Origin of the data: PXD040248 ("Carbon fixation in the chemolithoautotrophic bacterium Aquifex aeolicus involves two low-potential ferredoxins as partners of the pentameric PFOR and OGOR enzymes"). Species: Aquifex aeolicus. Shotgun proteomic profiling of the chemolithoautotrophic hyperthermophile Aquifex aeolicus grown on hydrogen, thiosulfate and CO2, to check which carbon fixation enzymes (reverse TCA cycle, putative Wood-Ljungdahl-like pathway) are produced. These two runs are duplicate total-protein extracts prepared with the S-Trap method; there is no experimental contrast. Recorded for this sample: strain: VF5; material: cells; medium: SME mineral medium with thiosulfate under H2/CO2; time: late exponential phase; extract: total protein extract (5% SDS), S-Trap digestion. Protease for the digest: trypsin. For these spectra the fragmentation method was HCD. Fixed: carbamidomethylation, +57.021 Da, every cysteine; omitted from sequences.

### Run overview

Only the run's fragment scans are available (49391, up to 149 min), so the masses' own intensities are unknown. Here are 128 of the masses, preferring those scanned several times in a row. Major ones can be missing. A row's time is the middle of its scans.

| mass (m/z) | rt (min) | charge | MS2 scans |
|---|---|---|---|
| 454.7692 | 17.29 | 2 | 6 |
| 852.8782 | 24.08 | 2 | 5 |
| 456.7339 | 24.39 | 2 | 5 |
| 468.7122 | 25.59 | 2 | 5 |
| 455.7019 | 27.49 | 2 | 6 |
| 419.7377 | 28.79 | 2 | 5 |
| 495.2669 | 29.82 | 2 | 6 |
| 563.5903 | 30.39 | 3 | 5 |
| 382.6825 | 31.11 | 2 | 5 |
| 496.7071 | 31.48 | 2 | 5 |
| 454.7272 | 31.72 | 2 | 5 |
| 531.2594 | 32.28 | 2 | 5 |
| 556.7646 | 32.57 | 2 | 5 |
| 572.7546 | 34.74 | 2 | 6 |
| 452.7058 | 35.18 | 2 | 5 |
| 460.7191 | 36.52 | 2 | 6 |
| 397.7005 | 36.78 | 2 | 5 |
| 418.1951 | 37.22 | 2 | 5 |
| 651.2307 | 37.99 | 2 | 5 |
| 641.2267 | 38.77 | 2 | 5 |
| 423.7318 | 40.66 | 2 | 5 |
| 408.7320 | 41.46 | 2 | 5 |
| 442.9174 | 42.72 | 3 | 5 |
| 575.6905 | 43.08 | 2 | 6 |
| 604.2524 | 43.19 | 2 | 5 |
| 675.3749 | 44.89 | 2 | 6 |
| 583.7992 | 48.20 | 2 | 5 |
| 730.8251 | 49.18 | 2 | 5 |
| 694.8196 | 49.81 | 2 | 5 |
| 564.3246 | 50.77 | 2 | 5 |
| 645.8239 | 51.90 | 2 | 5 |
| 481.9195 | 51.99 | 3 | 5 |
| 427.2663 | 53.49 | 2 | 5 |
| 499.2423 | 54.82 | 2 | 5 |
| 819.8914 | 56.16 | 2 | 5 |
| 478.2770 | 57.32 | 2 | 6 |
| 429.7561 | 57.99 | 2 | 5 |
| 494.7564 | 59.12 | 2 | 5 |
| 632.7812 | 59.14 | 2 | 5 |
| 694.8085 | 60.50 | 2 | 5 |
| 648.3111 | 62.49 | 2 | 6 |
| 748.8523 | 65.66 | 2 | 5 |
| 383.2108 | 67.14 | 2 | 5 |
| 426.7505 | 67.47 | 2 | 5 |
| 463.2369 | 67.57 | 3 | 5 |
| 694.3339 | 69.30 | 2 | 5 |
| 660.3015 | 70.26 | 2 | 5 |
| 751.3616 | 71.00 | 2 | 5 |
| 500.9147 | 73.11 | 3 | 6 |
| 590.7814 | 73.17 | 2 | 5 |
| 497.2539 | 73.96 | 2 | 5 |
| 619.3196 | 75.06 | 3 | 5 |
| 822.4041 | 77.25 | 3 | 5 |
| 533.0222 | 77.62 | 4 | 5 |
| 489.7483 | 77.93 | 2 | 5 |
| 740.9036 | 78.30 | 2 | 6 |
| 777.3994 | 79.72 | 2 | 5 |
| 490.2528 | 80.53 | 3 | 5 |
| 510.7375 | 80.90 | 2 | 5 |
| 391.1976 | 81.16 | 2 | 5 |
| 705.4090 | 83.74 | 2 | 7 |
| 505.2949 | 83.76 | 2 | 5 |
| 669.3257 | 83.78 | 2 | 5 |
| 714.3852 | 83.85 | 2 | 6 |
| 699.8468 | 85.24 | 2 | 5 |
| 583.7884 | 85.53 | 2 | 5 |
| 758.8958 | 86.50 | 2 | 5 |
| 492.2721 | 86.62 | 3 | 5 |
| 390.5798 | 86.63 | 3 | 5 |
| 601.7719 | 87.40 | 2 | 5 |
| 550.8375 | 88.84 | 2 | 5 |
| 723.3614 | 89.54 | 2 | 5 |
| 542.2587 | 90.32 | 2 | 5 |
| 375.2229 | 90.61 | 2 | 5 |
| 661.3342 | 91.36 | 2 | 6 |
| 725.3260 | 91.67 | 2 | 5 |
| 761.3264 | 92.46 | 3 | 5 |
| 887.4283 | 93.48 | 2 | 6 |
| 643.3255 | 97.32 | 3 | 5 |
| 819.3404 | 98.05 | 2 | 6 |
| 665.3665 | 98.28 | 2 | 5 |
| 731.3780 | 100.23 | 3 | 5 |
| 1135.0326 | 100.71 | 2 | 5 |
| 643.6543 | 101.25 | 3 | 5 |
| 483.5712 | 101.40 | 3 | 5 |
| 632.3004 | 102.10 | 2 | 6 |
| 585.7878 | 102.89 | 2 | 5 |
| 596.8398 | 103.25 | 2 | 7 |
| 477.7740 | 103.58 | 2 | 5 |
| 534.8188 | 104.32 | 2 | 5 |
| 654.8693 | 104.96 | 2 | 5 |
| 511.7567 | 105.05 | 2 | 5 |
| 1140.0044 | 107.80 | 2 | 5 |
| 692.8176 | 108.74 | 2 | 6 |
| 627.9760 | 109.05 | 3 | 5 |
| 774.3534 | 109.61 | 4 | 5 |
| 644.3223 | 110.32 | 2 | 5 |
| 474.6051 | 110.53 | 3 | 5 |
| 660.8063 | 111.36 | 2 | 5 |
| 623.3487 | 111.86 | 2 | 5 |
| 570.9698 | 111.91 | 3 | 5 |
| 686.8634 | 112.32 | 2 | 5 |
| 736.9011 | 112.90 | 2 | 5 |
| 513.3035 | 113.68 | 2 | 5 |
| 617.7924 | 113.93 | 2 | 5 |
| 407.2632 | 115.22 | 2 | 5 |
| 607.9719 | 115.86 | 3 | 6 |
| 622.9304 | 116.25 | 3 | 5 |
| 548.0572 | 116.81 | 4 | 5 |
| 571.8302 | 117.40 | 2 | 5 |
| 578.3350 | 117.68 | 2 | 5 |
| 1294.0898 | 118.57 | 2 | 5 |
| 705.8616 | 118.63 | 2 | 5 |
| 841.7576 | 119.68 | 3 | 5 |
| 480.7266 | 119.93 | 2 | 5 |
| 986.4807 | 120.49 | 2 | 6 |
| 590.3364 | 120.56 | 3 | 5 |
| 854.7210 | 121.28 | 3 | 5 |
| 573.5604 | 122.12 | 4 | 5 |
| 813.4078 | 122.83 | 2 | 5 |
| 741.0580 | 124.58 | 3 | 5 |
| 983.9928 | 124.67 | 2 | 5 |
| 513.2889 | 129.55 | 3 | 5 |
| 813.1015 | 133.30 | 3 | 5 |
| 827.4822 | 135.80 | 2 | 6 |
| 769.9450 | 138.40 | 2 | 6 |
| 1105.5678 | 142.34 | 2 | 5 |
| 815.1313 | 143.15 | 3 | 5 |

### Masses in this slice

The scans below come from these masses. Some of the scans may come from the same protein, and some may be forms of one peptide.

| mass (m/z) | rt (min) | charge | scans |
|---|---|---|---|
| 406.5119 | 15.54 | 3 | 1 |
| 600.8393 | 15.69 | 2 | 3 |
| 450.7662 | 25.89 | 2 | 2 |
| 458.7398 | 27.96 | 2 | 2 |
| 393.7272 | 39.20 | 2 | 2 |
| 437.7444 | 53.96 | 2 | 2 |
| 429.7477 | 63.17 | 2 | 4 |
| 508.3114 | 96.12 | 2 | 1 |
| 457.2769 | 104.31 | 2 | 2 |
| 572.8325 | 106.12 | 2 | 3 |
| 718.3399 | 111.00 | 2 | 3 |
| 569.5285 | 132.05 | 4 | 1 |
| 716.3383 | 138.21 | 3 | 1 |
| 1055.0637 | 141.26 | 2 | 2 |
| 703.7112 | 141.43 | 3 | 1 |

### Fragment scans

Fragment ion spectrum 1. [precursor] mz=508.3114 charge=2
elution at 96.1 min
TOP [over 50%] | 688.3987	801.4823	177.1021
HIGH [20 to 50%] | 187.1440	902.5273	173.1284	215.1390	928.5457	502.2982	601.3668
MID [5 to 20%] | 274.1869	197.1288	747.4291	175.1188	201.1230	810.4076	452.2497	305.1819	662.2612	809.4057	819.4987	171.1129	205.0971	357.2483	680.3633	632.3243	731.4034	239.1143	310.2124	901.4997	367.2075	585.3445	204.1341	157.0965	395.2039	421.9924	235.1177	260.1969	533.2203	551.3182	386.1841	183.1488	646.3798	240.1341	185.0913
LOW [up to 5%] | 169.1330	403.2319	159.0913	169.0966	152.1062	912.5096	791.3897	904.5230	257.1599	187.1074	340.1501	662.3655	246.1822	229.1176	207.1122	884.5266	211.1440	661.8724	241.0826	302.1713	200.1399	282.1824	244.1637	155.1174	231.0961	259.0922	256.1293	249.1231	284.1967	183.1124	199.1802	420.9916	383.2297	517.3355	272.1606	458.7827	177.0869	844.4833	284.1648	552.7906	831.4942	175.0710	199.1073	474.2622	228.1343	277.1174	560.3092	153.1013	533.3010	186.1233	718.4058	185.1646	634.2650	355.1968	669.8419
Potential peptides: {"ITISVVEVR": 0.99}
Protein: Small ribosomal subunit protein uS3 (rpsC, O66437)
Fragment matches: 169.0966 -> internal SV-H2O, 173.1284 -> internal IS-CO, 175.1188 -> y1, 183.1124 -> internal IS-H2O, 187.1074 -> internal SV, 187.1440 -> a2, 197.1288 -> b2-H2O, 201.1230 -> internal IS, 215.1390 -> b2, 229.1176 -> internal VE, 257.1599 -> y2-NH3, 274.1869 -> y2, 302.1713 -> internal TIS, 310.2124 -> b3-H2O, 403.2319 -> y3, 502.2982 -> y4, 601.3668 -> y5, 688.3987 -> y6, 801.4823 -> y7, 884.5266 -> y8-H2O, 902.5273 -> y8

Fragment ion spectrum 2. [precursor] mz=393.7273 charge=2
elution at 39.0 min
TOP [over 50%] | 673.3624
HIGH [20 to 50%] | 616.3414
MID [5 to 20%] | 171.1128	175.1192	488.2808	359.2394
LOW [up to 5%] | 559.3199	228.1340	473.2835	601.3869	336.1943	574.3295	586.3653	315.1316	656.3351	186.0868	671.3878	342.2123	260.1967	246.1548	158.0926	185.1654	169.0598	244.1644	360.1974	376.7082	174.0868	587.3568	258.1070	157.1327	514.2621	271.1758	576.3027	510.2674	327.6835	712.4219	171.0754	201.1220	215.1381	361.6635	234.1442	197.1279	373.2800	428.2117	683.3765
Potential peptides: {"IGGAELAR": 0.99}
Protein: Small ribosomal subunit protein uS3 (rpsC, O66437)
Fragment matches: 158.0926 -> y1-NH3, 171.1128 -> b2, 175.1192 -> y1, 186.0868 -> internal GGA, 228.1340 -> b3, 246.1548 -> y2, 258.1070 -> internal GAE, 315.1316 -> internal GGAE, 342.2123 -> y3-NH3, 359.2394 -> y3, 428.2117 -> b5, 488.2808 -> y4, 559.3199 -> y5, 616.3414 -> y6, 656.3351 -> y7-NH3, 673.3624 -> y7

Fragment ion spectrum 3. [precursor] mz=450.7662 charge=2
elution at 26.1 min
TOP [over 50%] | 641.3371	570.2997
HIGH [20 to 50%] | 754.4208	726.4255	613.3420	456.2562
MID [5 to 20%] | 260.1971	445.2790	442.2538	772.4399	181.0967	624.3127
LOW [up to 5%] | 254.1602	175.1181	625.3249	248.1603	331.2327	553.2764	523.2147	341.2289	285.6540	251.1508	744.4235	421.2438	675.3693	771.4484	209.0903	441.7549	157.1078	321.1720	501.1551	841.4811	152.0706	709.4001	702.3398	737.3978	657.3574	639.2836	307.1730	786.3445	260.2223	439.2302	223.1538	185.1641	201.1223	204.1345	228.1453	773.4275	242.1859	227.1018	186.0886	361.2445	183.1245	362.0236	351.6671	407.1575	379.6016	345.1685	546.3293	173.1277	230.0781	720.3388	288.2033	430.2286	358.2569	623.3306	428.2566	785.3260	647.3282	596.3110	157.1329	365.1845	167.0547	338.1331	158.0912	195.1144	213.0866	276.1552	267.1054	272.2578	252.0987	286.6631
Potential peptides: {"RAIDNALK": 0.99}
Protein: Small ribosomal subunit protein uS3 (rpsC, O66437)
Fragment matches: 158.0912 -> internal NA-CO, 186.0886 -> internal NA, 228.1453 -> b2, 230.0781 -> internal DN, 242.1859 -> y2-H2O, 260.1971 -> y2, 285.6540 -> b5^2, 321.1720 -> b6^2, 331.2327 -> y3, 341.2289 -> b3, 439.2302 -> b4-NH3, 442.2538 -> prec-NH3^2, 445.2790 -> y4, 456.2562 -> b4, 553.2764 -> b5-NH3, 570.2997 -> b5, 613.3420 -> a6, 623.3306 -> b6-H2O, 624.3127 -> b6-NH3, 641.3371 -> b6, 726.4255 -> a7, 737.3978 -> b7-NH3, 744.4235 -> y7, 754.4208 -> b7

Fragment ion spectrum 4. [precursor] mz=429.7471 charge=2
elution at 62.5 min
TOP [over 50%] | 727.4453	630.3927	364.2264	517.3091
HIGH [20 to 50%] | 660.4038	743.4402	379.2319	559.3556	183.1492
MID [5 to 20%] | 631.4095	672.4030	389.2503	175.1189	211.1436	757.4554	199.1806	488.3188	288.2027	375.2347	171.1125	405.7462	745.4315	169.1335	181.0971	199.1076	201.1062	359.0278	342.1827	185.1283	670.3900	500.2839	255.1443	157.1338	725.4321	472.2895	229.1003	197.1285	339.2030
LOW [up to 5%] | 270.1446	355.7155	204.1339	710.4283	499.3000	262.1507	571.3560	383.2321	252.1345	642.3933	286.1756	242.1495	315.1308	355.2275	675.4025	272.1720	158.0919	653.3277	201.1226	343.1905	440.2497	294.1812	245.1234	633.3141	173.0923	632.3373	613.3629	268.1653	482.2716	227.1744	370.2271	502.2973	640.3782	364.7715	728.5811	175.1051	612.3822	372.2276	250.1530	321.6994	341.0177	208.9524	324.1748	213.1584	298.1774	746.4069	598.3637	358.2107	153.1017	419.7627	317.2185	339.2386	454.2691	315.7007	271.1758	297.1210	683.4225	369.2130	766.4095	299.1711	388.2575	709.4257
Potential peptides: {"MPLQTLR": 0.99}
Protein: Small ribosomal subunit protein uS3 (rpsC, O66437)
Fragment matches: 158.0919 -> y1-NH3, 175.1189 -> y1, 183.1492 -> internal PL-CO, 201.1062 -> a2, 211.1436 -> internal PL, 229.1003 -> b2, 242.1495 -> internal LQ, 250.1530 -> y4-H2O^2, 271.1758 -> y2-NH3, 288.2027 -> y2, 315.7007 -> y5^2, 324.1748 -> b3-H2O, 339.2030 -> internal PLQ, 342.1827 -> b3, 355.7155 -> y6-NH3^2, 364.2264 -> y6^2, 372.2276 -> y3-NH3, 389.2503 -> y3, 440.2497 -> internal PLQT, 499.3000 -> y4-H2O, 500.2839 -> y4-NH3, 517.3091 -> y4, 612.3822 -> y5-H2O, 613.3629 -> y5-NH3, 630.3927 -> y5, 727.4453 -> y6

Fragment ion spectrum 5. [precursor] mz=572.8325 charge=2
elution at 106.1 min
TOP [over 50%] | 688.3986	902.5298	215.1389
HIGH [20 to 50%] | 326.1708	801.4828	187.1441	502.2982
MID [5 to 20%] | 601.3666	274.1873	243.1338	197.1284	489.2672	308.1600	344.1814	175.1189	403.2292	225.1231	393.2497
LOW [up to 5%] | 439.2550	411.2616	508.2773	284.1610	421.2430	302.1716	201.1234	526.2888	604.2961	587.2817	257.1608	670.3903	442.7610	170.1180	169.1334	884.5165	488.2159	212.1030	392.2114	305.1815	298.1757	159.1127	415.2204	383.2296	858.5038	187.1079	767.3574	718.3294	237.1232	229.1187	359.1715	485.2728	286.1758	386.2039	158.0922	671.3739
Compared with scan 1, the neutral mass is about 129.04 Da heavier. The peaks in common include scan 1's y1, y2, y3, y4, y5, y6, y7 and y8. Moved by the same mass: scan 1's b2 to 344.1814 (b3 here).
Potential peptides: {"EITISVVEVR": 0.99}
Protein: Small ribosomal subunit protein uS3 (rpsC, O66437)
Fragment matches: 158.0922 -> y1-NH3, 159.1127 -> internal SV-CO, 175.1189 -> y1, 187.1079 -> internal SV, 201.1234 -> internal IS, 215.1389 -> a2, 225.1231 -> b2-H2O, 229.1187 -> internal VE, 243.1338 -> b2, 257.1608 -> y2-NH3, 274.1873 -> y2, 284.1610 -> internal TIS-H2O, 286.1758 -> internal SVV, 302.1716 -> internal TIS, 326.1708 -> b3-H2O, 344.1814 -> b3, 386.2039 -> y3-NH3, 403.2292 -> y3, 415.2204 -> internal SVVE, 439.2550 -> b4-H2O, 442.7610 -> y8-H2O^2, 485.2728 -> y4-NH3, 502.2982 -> y4, 526.2888 -> b5-H2O, 601.3666 -> y5, 670.3903 -> y6-H2O, 671.3739 -> y6-NH3, 688.3986 -> y6, 801.4828 -> y7, 884.5165 -> y8-H2O, 902.5298 -> y8

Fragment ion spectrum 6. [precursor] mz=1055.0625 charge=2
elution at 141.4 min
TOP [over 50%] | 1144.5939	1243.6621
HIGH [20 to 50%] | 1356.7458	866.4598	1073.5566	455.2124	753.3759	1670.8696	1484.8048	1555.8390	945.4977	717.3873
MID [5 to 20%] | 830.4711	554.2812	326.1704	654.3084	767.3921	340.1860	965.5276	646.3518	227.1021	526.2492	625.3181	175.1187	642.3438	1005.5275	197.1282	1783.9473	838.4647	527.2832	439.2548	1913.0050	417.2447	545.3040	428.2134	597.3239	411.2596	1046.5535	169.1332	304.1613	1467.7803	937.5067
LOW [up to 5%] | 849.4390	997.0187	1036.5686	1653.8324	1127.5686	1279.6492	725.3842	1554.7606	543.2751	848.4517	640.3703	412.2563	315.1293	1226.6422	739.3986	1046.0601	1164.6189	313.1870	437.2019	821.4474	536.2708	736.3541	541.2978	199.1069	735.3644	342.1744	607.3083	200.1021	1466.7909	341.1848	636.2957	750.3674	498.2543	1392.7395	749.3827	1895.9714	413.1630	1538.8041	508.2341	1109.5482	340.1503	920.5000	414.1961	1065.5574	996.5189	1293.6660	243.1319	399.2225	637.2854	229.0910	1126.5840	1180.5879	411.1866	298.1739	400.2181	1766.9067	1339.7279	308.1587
Potential peptides: {"VPELDAQLVAQDIATQIER": 0.99}
Protein: Small ribosomal subunit protein uS3 (rpsC, O66437)
Fragment matches: 169.1332 -> a2, 175.1187 -> y1, 197.1282 -> b2, 199.1069 -> internal PE-CO, 200.1021 -> internal AQ, 227.1021 -> internal PE, 243.1319 -> internal EL, 298.1739 -> a3, 304.1613 -> y2, 308.1587 -> b3-H2O, 313.1870 -> internal AQL, 315.1293 -> internal DAQ, 326.1704 -> b3, 340.1860 -> internal PEL, 400.2181 -> y3-NH3, 411.2596 -> a4, 412.2563 -> internal AQLV, 414.1961 -> internal VAQD, 417.2447 -> y3, 428.2134 -> internal LDAQ, 439.2548 -> b4, 455.2124 -> internal PELD, 526.2492 -> internal PELDA, 536.2708 -> b5-H2O, 545.3040 -> y4, 554.2812 -> b5, 597.3239 -> a6, 607.3083 -> b6-H2O, 625.3181 -> b6, 646.3518 -> y5, 654.3084 -> internal PELDAQ, 717.3873 -> y6, 725.3842 -> a7, 735.3644 -> b7-H2O, 736.3541 -> b7-NH3, 753.3759 -> b7, 830.4711 -> y7, 838.4647 -> a8, 848.4517 -> b8-H2O, 849.4390 -> b8-NH3, 866.4598 -> b8, 945.4977 -> y8, 965.5276 -> b9, 996.5189 -> y18-H2O^2, 997.0187 -> y18-NH3^2, 1005.5275 -> y18^2, 1036.5686 -> b10, 1046.0601 -> prec-H2O^2, 1046.5535 -> prec-NH3^2, 1073.5566 -> y9, 1126.5840 -> y10-H2O, 1127.5686 -> y10-NH3, 1144.5939 -> y10, 1164.6189 -> b11, 1226.6422 -> y11-NH3, 1243.6621 -> y11, 1279.6492 -> b12, 1339.7279 -> y12-NH3, 1356.7458 -> y12, 1392.7395 -> b13, 1466.7909 -> y13-H2O, 1467.7803 -> y13-NH3, 1484.8048 -> y13, 1538.8041 -> y14-NH3, 1555.8390 -> y14, 1653.8324 -> y15-NH3, 1670.8696 -> y15, 1783.9473 -> y16, 1895.9714 -> y17-NH3, 1913.0050 -> y17

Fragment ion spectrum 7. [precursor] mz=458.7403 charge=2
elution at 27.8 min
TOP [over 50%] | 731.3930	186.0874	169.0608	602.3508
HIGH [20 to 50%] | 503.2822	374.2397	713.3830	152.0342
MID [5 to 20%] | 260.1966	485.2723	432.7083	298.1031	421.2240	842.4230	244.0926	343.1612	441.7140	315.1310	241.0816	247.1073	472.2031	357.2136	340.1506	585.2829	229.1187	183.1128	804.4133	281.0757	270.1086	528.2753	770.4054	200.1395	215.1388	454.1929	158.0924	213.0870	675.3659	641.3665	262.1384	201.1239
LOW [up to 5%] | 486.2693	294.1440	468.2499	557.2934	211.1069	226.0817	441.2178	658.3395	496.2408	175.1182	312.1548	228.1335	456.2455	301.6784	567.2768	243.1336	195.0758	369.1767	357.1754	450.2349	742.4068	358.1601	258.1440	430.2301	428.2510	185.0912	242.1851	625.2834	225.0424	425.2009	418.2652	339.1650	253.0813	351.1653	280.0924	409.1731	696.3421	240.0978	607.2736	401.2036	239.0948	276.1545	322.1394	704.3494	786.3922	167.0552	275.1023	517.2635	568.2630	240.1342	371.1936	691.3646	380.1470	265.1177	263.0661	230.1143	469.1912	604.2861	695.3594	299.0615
Potential peptides: {"GQEVENLK": 0.99}
Protein: Small ribosomal subunit protein uS3 (rpsC, O66437)
Fragment matches: 158.0924 -> a2, 169.0608 -> b2-NH3, 186.0874 -> b2, 200.1395 -> internal NL-CO, 201.1239 -> internal EV-CO, 211.1069 -> internal EV-H2O, 226.0817 -> internal EN-H2O, 228.1335 -> internal NL, 229.1187 -> internal EV, 242.1851 -> y2-H2O, 244.0926 -> internal EN, 260.1966 -> y2, 298.1031 -> b3-NH3, 301.6784 -> y5^2, 315.1310 -> b3, 339.1650 -> internal QEV-H2O, 340.1506 -> internal EVE-H2O, 343.1612 -> internal VEN, 357.1754 -> internal QEV, 357.2136 -> y3-NH3, 358.1601 -> internal EVE, 374.2397 -> y3, 421.2240 -> y7-H2O^2, 430.2301 -> y7^2, 456.2455 -> internal VENL, 472.2031 -> internal EVEN, 485.2723 -> y4-H2O, 503.2822 -> y4, 602.3508 -> y5, 713.3830 -> y6-H2O, 731.3930 -> y6, 842.4230 -> y7-NH3

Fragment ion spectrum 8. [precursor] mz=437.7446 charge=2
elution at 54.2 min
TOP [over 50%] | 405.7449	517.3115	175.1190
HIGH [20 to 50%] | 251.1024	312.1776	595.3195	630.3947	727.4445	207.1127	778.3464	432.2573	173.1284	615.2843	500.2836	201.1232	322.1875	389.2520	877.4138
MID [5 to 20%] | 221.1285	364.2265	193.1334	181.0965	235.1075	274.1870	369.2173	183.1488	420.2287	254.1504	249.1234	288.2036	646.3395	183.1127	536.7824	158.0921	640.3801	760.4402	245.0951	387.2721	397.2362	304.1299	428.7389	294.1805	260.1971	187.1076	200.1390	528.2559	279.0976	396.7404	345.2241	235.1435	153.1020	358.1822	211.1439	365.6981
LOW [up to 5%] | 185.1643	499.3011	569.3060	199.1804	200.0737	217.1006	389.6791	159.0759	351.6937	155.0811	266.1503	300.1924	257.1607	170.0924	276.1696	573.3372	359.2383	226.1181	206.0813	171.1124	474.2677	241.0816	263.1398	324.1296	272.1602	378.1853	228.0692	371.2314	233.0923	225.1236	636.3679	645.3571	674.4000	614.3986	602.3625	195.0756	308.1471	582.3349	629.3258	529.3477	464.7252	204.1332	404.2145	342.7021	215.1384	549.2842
Against scan 4, this peptide measures about 16.00 Da heavier. Shared peaks include scan 4's y1, y2, y3, y4, y5, y6 and y6^2. Shifted by that mass: scan 4's b2 to 245.0951, b3 to 358.1822.
Potential peptides: {"M(ox)PLQTLR": 0.99}
Protein: Small ribosomal subunit protein uS3 (rpsC, O66437)
Fragment matches: 158.0921 -> y1-NH3, 175.1190 -> y1, 181.0965 -> b2-CH4SO, 217.1006 -> a2, 245.0951 -> b2, 288.2036 -> y2, 294.1805 -> b3-CH4SO, 358.1822 -> b3, 364.2265 -> y6^2, 389.2520 -> y3, 405.7449 -> prec-CH4SO^2, 428.7389 -> prec-H2O^2, 499.3011 -> y4-H2O, 500.2836 -> y4-NH3, 517.3115 -> y4, 630.3947 -> y5, 727.4445 -> y6

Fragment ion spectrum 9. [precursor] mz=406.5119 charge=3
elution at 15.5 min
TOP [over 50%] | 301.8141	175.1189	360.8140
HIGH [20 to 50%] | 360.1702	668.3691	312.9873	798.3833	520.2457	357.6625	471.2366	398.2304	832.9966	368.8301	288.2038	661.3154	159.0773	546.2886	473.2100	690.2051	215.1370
Potential peptides: {"GGSAM(ox)HDEELR": 0.99}
Protein: Acetylglutamate kinase (argB, O67848)
Fragment matches: 175.1189 -> y1, 288.2038 -> y2, 473.2100 -> y7^2, 546.2886 -> y4, 661.3154 -> y5, 798.3833 -> y6

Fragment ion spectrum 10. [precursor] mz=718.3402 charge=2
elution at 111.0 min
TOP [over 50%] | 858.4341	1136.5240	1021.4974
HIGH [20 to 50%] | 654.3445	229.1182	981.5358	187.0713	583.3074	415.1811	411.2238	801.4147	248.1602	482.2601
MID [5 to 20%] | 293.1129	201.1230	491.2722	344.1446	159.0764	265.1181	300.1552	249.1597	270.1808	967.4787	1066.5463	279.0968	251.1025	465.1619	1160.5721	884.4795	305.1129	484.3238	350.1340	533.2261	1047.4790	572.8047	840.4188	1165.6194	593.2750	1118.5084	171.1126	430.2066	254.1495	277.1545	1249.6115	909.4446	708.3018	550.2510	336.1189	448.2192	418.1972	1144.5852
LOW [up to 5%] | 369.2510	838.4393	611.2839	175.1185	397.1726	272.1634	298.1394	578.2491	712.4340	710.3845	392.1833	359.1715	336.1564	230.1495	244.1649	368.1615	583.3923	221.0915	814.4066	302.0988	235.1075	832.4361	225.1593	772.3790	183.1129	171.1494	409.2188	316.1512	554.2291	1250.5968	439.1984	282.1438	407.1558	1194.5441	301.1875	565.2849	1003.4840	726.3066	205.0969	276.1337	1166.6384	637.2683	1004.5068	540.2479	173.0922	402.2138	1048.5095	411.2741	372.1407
Potential peptides: {"ADIDYGFATAYTK": 0.99}
Protein: Small ribosomal subunit protein uS3 (rpsC, O66437)
Fragment matches: 159.0764 -> a2, 173.0922 -> internal AT, 187.0713 -> b2, 201.1230 -> internal DI-CO, 205.0969 -> internal GF, 221.0915 -> internal YG, 229.1182 -> internal DI, 230.1495 -> y2-H2O, 235.1075 -> internal AY, 248.1602 -> y2, 251.1025 -> internal DY-CO, 265.1181 -> internal YT, 272.1634 -> a3, 276.1337 -> internal GFA, 279.0968 -> internal DY, 282.1438 -> b3-H2O, 300.1552 -> b3, 336.1189 -> internal DYG, 336.1564 -> internal TAY, 344.1446 -> internal DID, 368.1615 -> internal YGF, 392.1833 -> internal IDY, 397.1726 -> b4-H2O, 411.2238 -> y3, 415.1811 -> b4, 439.1984 -> internal YGFA, 482.2601 -> y4, 550.2510 -> a5, 578.2491 -> b5, 583.3074 -> y5, 654.3445 -> y6, 801.4147 -> y7, 840.4188 -> y8-H2O, 858.4341 -> y8, 1003.4840 -> y9-H2O, 1021.4974 -> y9, 1118.5084 -> y10-H2O, 1136.5240 -> y10, 1249.6115 -> y11

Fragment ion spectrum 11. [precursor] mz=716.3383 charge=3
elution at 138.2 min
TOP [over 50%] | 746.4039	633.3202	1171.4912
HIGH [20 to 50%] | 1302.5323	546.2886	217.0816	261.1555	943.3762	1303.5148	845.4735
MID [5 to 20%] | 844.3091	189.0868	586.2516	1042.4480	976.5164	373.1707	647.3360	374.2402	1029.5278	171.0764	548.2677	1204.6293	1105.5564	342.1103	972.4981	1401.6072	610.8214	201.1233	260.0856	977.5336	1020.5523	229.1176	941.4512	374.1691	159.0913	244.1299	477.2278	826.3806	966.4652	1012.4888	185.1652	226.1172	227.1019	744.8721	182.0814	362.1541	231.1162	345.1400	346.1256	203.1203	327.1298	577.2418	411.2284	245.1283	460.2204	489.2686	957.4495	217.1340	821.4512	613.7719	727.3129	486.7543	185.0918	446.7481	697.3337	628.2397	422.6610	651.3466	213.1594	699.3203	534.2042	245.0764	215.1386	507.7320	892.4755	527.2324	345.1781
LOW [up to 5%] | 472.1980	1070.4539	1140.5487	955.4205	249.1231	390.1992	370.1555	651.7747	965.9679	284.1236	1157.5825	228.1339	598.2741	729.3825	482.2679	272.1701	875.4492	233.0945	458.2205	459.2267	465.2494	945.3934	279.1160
Potential peptides: {"TDEETMHVVEMVLSGDINK": 0.99}
Protein: Acetylglutamate kinase (argB, O67848)
Fragment matches: 185.1652 -> internal VL-CO, 189.0868 -> a2, 201.1233 -> internal LS, 203.1203 -> internal MV-CO, 213.1594 -> internal VL, 217.0816 -> b2, 228.1339 -> internal IN, 229.1176 -> internal VE, 231.1162 -> internal MV, 233.0945 -> internal TM, 244.1299 -> y2-NH3, 245.0764 -> internal DE, 260.0856 -> internal SGD, 261.1555 -> y2, 346.1256 -> b3, 370.1555 -> internal TMH, 373.1707 -> internal LSGD, 374.2402 -> y3, 422.6610 -> b7^2, 459.2267 -> internal VVEM, 465.2494 -> internal HVVE, 472.1980 -> b8^2, 489.2686 -> y4, 546.2886 -> y5, 577.2418 -> b10-H2O^2, 586.2516 -> b10^2, 633.3202 -> y6, 651.7747 -> b11^2, 729.3825 -> y7-NH3, 746.4039 -> y7, 844.3091 -> b7, 845.4735 -> y8, 943.3762 -> b8, 957.4495 -> y17-NH3^2, 965.9679 -> y17^2, 966.4652 -> y17^2 isotope, 976.5164 -> y9, 1042.4480 -> b9, 1105.5564 -> y10, 1171.4912 -> b10, 1204.6293 -> y11, 1302.5323 -> b11, 1401.6072 -> b12
Apparently also in the isolation window: FTMFMPSFQGPEVVASAGDK (3+, m/z 716.00): 249.1231 -> b2, 390.1992 -> y4, 477.2278 -> y5, 527.2324 -> b4, 548.2677 -> y6, 647.3360 -> y7, 875.4492 -> y9, 972.4981 -> y10, 1029.5278 -> y11, 1157.5825 -> y12

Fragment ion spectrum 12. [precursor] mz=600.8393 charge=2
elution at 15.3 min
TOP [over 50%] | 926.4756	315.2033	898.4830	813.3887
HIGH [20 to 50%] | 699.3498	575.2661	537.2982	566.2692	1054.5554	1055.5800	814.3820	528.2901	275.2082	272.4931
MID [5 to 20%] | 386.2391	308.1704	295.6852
Potential peptides: {"RGQEVENLKK": 0.90}
Protein: Small ribosomal subunit protein uS3 (rpsC, O66437)
Fragment matches: 275.2082 -> y2, 699.3498 -> b6, 813.3887 -> b7, 898.4830 -> a8, 926.4756 -> b8, 1054.5554 -> b9

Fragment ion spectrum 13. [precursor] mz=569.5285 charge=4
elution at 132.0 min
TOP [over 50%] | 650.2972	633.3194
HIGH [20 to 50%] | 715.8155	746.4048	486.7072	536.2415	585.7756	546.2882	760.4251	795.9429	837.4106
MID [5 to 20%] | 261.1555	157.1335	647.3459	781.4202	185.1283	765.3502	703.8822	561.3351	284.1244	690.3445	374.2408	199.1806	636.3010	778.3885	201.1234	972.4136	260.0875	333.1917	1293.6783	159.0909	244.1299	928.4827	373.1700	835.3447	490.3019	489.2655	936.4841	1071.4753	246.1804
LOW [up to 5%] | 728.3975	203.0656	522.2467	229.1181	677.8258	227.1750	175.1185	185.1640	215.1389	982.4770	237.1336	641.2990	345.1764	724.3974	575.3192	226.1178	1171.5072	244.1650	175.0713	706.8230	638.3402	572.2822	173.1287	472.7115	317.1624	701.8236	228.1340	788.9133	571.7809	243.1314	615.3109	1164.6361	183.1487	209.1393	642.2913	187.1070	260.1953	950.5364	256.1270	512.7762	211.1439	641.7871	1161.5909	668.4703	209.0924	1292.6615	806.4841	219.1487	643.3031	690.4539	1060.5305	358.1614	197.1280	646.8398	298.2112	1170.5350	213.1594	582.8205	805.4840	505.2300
Compared with scan 11, this peptide measures about 128.09 Da heavier. Recurring here: that scan's y2, y3, y4, y5, y6 and y7. Moved by the same mass, divided by the ion's charge: that scan's b2 to 345.1764 (b3 here), b7 to 972.4136 (b8 here), b7^2 to 486.7072 (b8^2 here), b8 to 1071.4753 (b9 here), b8^2 to 536.2415 (b9^2 here).
Potential peptides: {"KTDEETMHVVEMVLSGDINK": 0.99}
Protein: Acetylglutamate kinase (argB, O67848)
Fragment matches: 173.1287 -> internal LS-CO, 185.1640 -> internal VL-CO, 201.1234 -> internal LS, 209.1393 -> internal HV-CO, 213.1594 -> internal VL, 228.1340 -> internal IN, 229.1181 -> internal VE, 237.1336 -> internal HV, 244.1299 -> y2-NH3, 260.0875 -> internal SGD, 261.1555 -> y2, 317.1624 -> y6^2, 345.1764 -> b3, 373.1700 -> internal LSGD, 374.2408 -> y3, 486.7072 -> b8^2, 489.2655 -> y4, 536.2415 -> b9^2, 546.2882 -> y5, 585.7756 -> b10^2, 615.3109 -> y6-H2O, 633.3194 -> y6, 641.7871 -> b11-NH3^2, 642.2913 -> b11-NH3^2 isotope, 650.2972 -> b11^2, 715.8155 -> b12^2, 728.3975 -> y7-H2O, 746.4048 -> y7, 765.3502 -> b13^2, 835.3447 -> b7, 972.4136 -> b8, 1071.4753 -> b9, 1170.5350 -> b10
Apparently also in the isolation window: DSVFDIEWK (2+, m/z 569.78): 203.0656 -> b2, 333.1917 -> y2, 575.3192 -> y4, 690.3445 -> y5, 837.4106 -> y6, 936.4841 -> y7

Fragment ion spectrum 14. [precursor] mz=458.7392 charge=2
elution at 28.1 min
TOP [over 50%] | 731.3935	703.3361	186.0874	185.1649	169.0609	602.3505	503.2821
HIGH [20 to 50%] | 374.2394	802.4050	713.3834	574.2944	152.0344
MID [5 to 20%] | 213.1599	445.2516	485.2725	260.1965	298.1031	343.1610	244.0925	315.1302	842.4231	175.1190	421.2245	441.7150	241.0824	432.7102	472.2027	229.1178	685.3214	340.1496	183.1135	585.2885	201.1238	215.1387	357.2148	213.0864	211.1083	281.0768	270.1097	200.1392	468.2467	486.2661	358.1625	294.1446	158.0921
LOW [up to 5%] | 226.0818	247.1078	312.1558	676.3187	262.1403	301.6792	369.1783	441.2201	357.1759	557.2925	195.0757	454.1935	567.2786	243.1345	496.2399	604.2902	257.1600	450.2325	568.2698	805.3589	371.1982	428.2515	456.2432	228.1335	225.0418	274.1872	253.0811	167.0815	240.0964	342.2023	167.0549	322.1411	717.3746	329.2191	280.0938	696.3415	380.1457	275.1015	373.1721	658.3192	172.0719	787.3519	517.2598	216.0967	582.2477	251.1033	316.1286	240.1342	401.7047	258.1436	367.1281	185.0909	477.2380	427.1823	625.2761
The same precursor as scan 7 and at about the same time. Recurring here: scan 7's b2, b3, y2, y3, y4, y5, y5^2 and y6.
Potential peptides: {"GQEVENLK": 0.99}
Protein: Small ribosomal subunit protein uS3 (rpsC, O66437)
Fragment matches: 158.0921 -> a2, 169.0609 -> b2-NH3, 186.0874 -> b2, 200.1392 -> internal NL-CO, 201.1238 -> internal EV-CO, 211.1083 -> internal EV-H2O, 216.0967 -> internal EN-CO, 226.0818 -> internal EN-H2O, 228.1335 -> internal NL, 229.1178 -> internal EV, 244.0925 -> internal EN, 260.1965 -> y2, 298.1031 -> b3-NH3, 301.6792 -> y5^2, 315.1302 -> b3, 340.1496 -> internal EVE-H2O, 343.1610 -> internal VEN, 357.1759 -> internal QEV, 357.2148 -> y3-NH3, 358.1625 -> internal EVE, 374.2394 -> y3, 421.2245 -> y7-H2O^2, 456.2432 -> internal VENL, 472.2027 -> internal EVEN, 485.2725 -> y4-H2O, 503.2821 -> y4, 602.3505 -> y5, 713.3834 -> y6-H2O, 731.3935 -> y6, 842.4231 -> y7-NH3
Apparently also in the isolation window: IVEEGNVR (2+, m/z 458.25): 175.1190 -> y1, 213.1599 -> b2, 274.1872 -> y2, 342.2023 -> b3, 445.2516 -> y4, 574.2944 -> y5, 703.3361 -> y6, 802.4050 -> y7

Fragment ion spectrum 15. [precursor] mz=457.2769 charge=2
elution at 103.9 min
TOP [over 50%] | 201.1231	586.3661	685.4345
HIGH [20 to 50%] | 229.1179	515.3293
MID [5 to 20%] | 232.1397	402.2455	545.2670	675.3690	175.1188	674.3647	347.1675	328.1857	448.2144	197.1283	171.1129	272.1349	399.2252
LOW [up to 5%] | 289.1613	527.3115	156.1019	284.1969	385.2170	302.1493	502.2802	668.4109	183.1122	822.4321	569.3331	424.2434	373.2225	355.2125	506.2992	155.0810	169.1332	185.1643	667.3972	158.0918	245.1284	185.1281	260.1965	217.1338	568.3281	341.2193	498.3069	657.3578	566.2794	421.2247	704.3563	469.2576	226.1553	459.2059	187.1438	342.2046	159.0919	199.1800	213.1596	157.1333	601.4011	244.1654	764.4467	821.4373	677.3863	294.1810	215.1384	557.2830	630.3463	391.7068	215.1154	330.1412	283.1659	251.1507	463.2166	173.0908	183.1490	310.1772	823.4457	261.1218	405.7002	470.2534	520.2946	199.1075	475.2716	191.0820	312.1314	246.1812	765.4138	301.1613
Potential peptides: {"DIVALINR": 0.99}
Protein: Acetylglutamate kinase (argB, O67848)
Fragment matches: 157.1333 -> internal AL-CO, 158.0918 -> y1-NH3, 171.1129 -> internal VA, 175.1188 -> y1, 185.1281 -> internal AL, 185.1643 -> internal IV-CO, 201.1231 -> a2, 213.1596 -> internal IV, 229.1179 -> b2, 272.1349 -> y2-NH3, 284.1969 -> internal IVA, 289.1613 -> y2, 310.1772 -> b3-H2O, 328.1857 -> b3, 341.2193 -> internal LIN, 385.2170 -> y3-NH3, 399.2252 -> b4, 402.2455 -> y3, 498.3069 -> y4-NH3, 515.3293 -> y4, 586.3661 -> y5, 668.4109 -> y6-NH3, 685.4345 -> y6

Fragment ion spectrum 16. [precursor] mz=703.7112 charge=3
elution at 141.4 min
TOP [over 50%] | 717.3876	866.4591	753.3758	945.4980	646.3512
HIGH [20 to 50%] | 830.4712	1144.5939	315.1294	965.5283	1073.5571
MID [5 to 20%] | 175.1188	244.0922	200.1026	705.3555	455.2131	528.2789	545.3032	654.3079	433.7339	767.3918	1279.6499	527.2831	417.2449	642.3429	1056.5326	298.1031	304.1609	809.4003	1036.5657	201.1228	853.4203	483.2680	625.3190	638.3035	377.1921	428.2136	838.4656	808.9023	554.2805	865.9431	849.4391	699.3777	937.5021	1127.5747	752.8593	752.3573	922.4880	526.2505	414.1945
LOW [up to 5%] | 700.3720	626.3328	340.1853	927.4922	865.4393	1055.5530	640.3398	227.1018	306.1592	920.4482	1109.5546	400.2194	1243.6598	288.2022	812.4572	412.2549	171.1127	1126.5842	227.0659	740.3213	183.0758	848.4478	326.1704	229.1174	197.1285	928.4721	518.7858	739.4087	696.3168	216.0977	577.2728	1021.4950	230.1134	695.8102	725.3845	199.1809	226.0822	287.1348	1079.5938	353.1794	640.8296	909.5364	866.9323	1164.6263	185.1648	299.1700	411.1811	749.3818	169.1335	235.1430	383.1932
The same neutral mass as scan 6, in a different charge state and at about the same time. The peaks in common include scan 6's y4, y5, y6, y7, y8, y9, y10 and y11.
Potential peptides: {"VPELDAQLVAQDIATQIER": 0.99}
Protein: Small ribosomal subunit protein uS3 (rpsC, O66437)
Fragment matches: 169.1335 -> a2, 171.1127 -> internal VA, 175.1188 -> y1, 197.1285 -> b2, 200.1026 -> internal AQ, 201.1228 -> internal LD-CO, 216.0977 -> internal QD-CO, 227.1018 -> internal PE, 229.1174 -> internal LD, 230.1134 -> internal TQ, 244.0922 -> internal QD, 287.1348 -> y2-NH3, 299.1700 -> internal VAQ, 304.1609 -> y2, 315.1294 -> internal DAQ, 326.1704 -> b3, 340.1853 -> internal PEL, 400.2194 -> y3-NH3, 412.2549 -> internal AQLV, 414.1945 -> internal VAQD, 417.2449 -> y3, 428.2136 -> internal LDAQ, 455.2131 -> internal PELD, 526.2505 -> internal PELDA, 528.2789 -> y4-NH3, 545.3032 -> y4, 554.2805 -> b5, 625.3190 -> b6, 646.3512 -> y5, 654.3079 -> internal PELDAQ, 699.3777 -> y6-H2O, 717.3876 -> y6, 725.3845 -> a7, 753.3758 -> b7, 812.4572 -> y7-H2O, 830.4712 -> y7, 838.4656 -> a8, 848.4478 -> b8-H2O, 849.4391 -> b8-NH3, 866.4591 -> b8, 927.4922 -> y8-H2O, 928.4721 -> y8-NH3, 945.4980 -> y8, 965.5283 -> b9, 1036.5657 -> b10, 1055.5530 -> y9-H2O, 1056.5326 -> y9-NH3, 1073.5571 -> y9, 1126.5842 -> y10-H2O, 1127.5747 -> y10-NH3, 1144.5939 -> y10, 1164.6263 -> b11, 1243.6598 -> y11, 1279.6499 -> b12

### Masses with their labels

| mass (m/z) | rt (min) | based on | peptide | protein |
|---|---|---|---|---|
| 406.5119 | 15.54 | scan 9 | GGSAM(ox)HDEELR | argB |
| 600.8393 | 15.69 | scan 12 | RGQEVENLKK | rpsC |
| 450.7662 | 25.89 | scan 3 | RAIDNALK | rpsC |
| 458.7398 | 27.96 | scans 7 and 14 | GQEVENLK | rpsC |
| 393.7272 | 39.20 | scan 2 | IGGAELAR | rpsC |
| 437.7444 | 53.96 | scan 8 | M(ox)PLQTLR | rpsC |
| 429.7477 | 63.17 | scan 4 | MPLQTLR | rpsC |
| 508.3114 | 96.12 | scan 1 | ITISVVEVR | rpsC |
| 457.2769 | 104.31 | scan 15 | DIVALINR | argB |
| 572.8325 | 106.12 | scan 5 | EITISVVEVR | rpsC |
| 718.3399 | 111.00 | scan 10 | ADIDYGFATAYTK | rpsC |
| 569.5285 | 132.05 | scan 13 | KTDEETMHVVEMVLSGDINK | argB |
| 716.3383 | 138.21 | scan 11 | TDEETMHVVEMVLSGDINK | argB |
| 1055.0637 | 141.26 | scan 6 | VPELDAQLVAQDIATQIER | rpsC |
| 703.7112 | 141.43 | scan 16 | VPELDAQLVAQDIATQIER | rpsC |

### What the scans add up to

- Scans 1, 2, 3, 4, 5, 6, 7, 8, 10, 12, 14 and 16: 9 peptides of Small ribosomal subunit protein uS3 (rpsC, O66437). These scans cover residues 80-89, 99-127, 137-144, 158-165 and 174-193 of its 212 residues.
- Scans 9, 11, 13 and 15: 4 peptides of Acetylglutamate kinase (argB, O67848). These scans cover residues 31-41 and 87-114 of its 298 residues.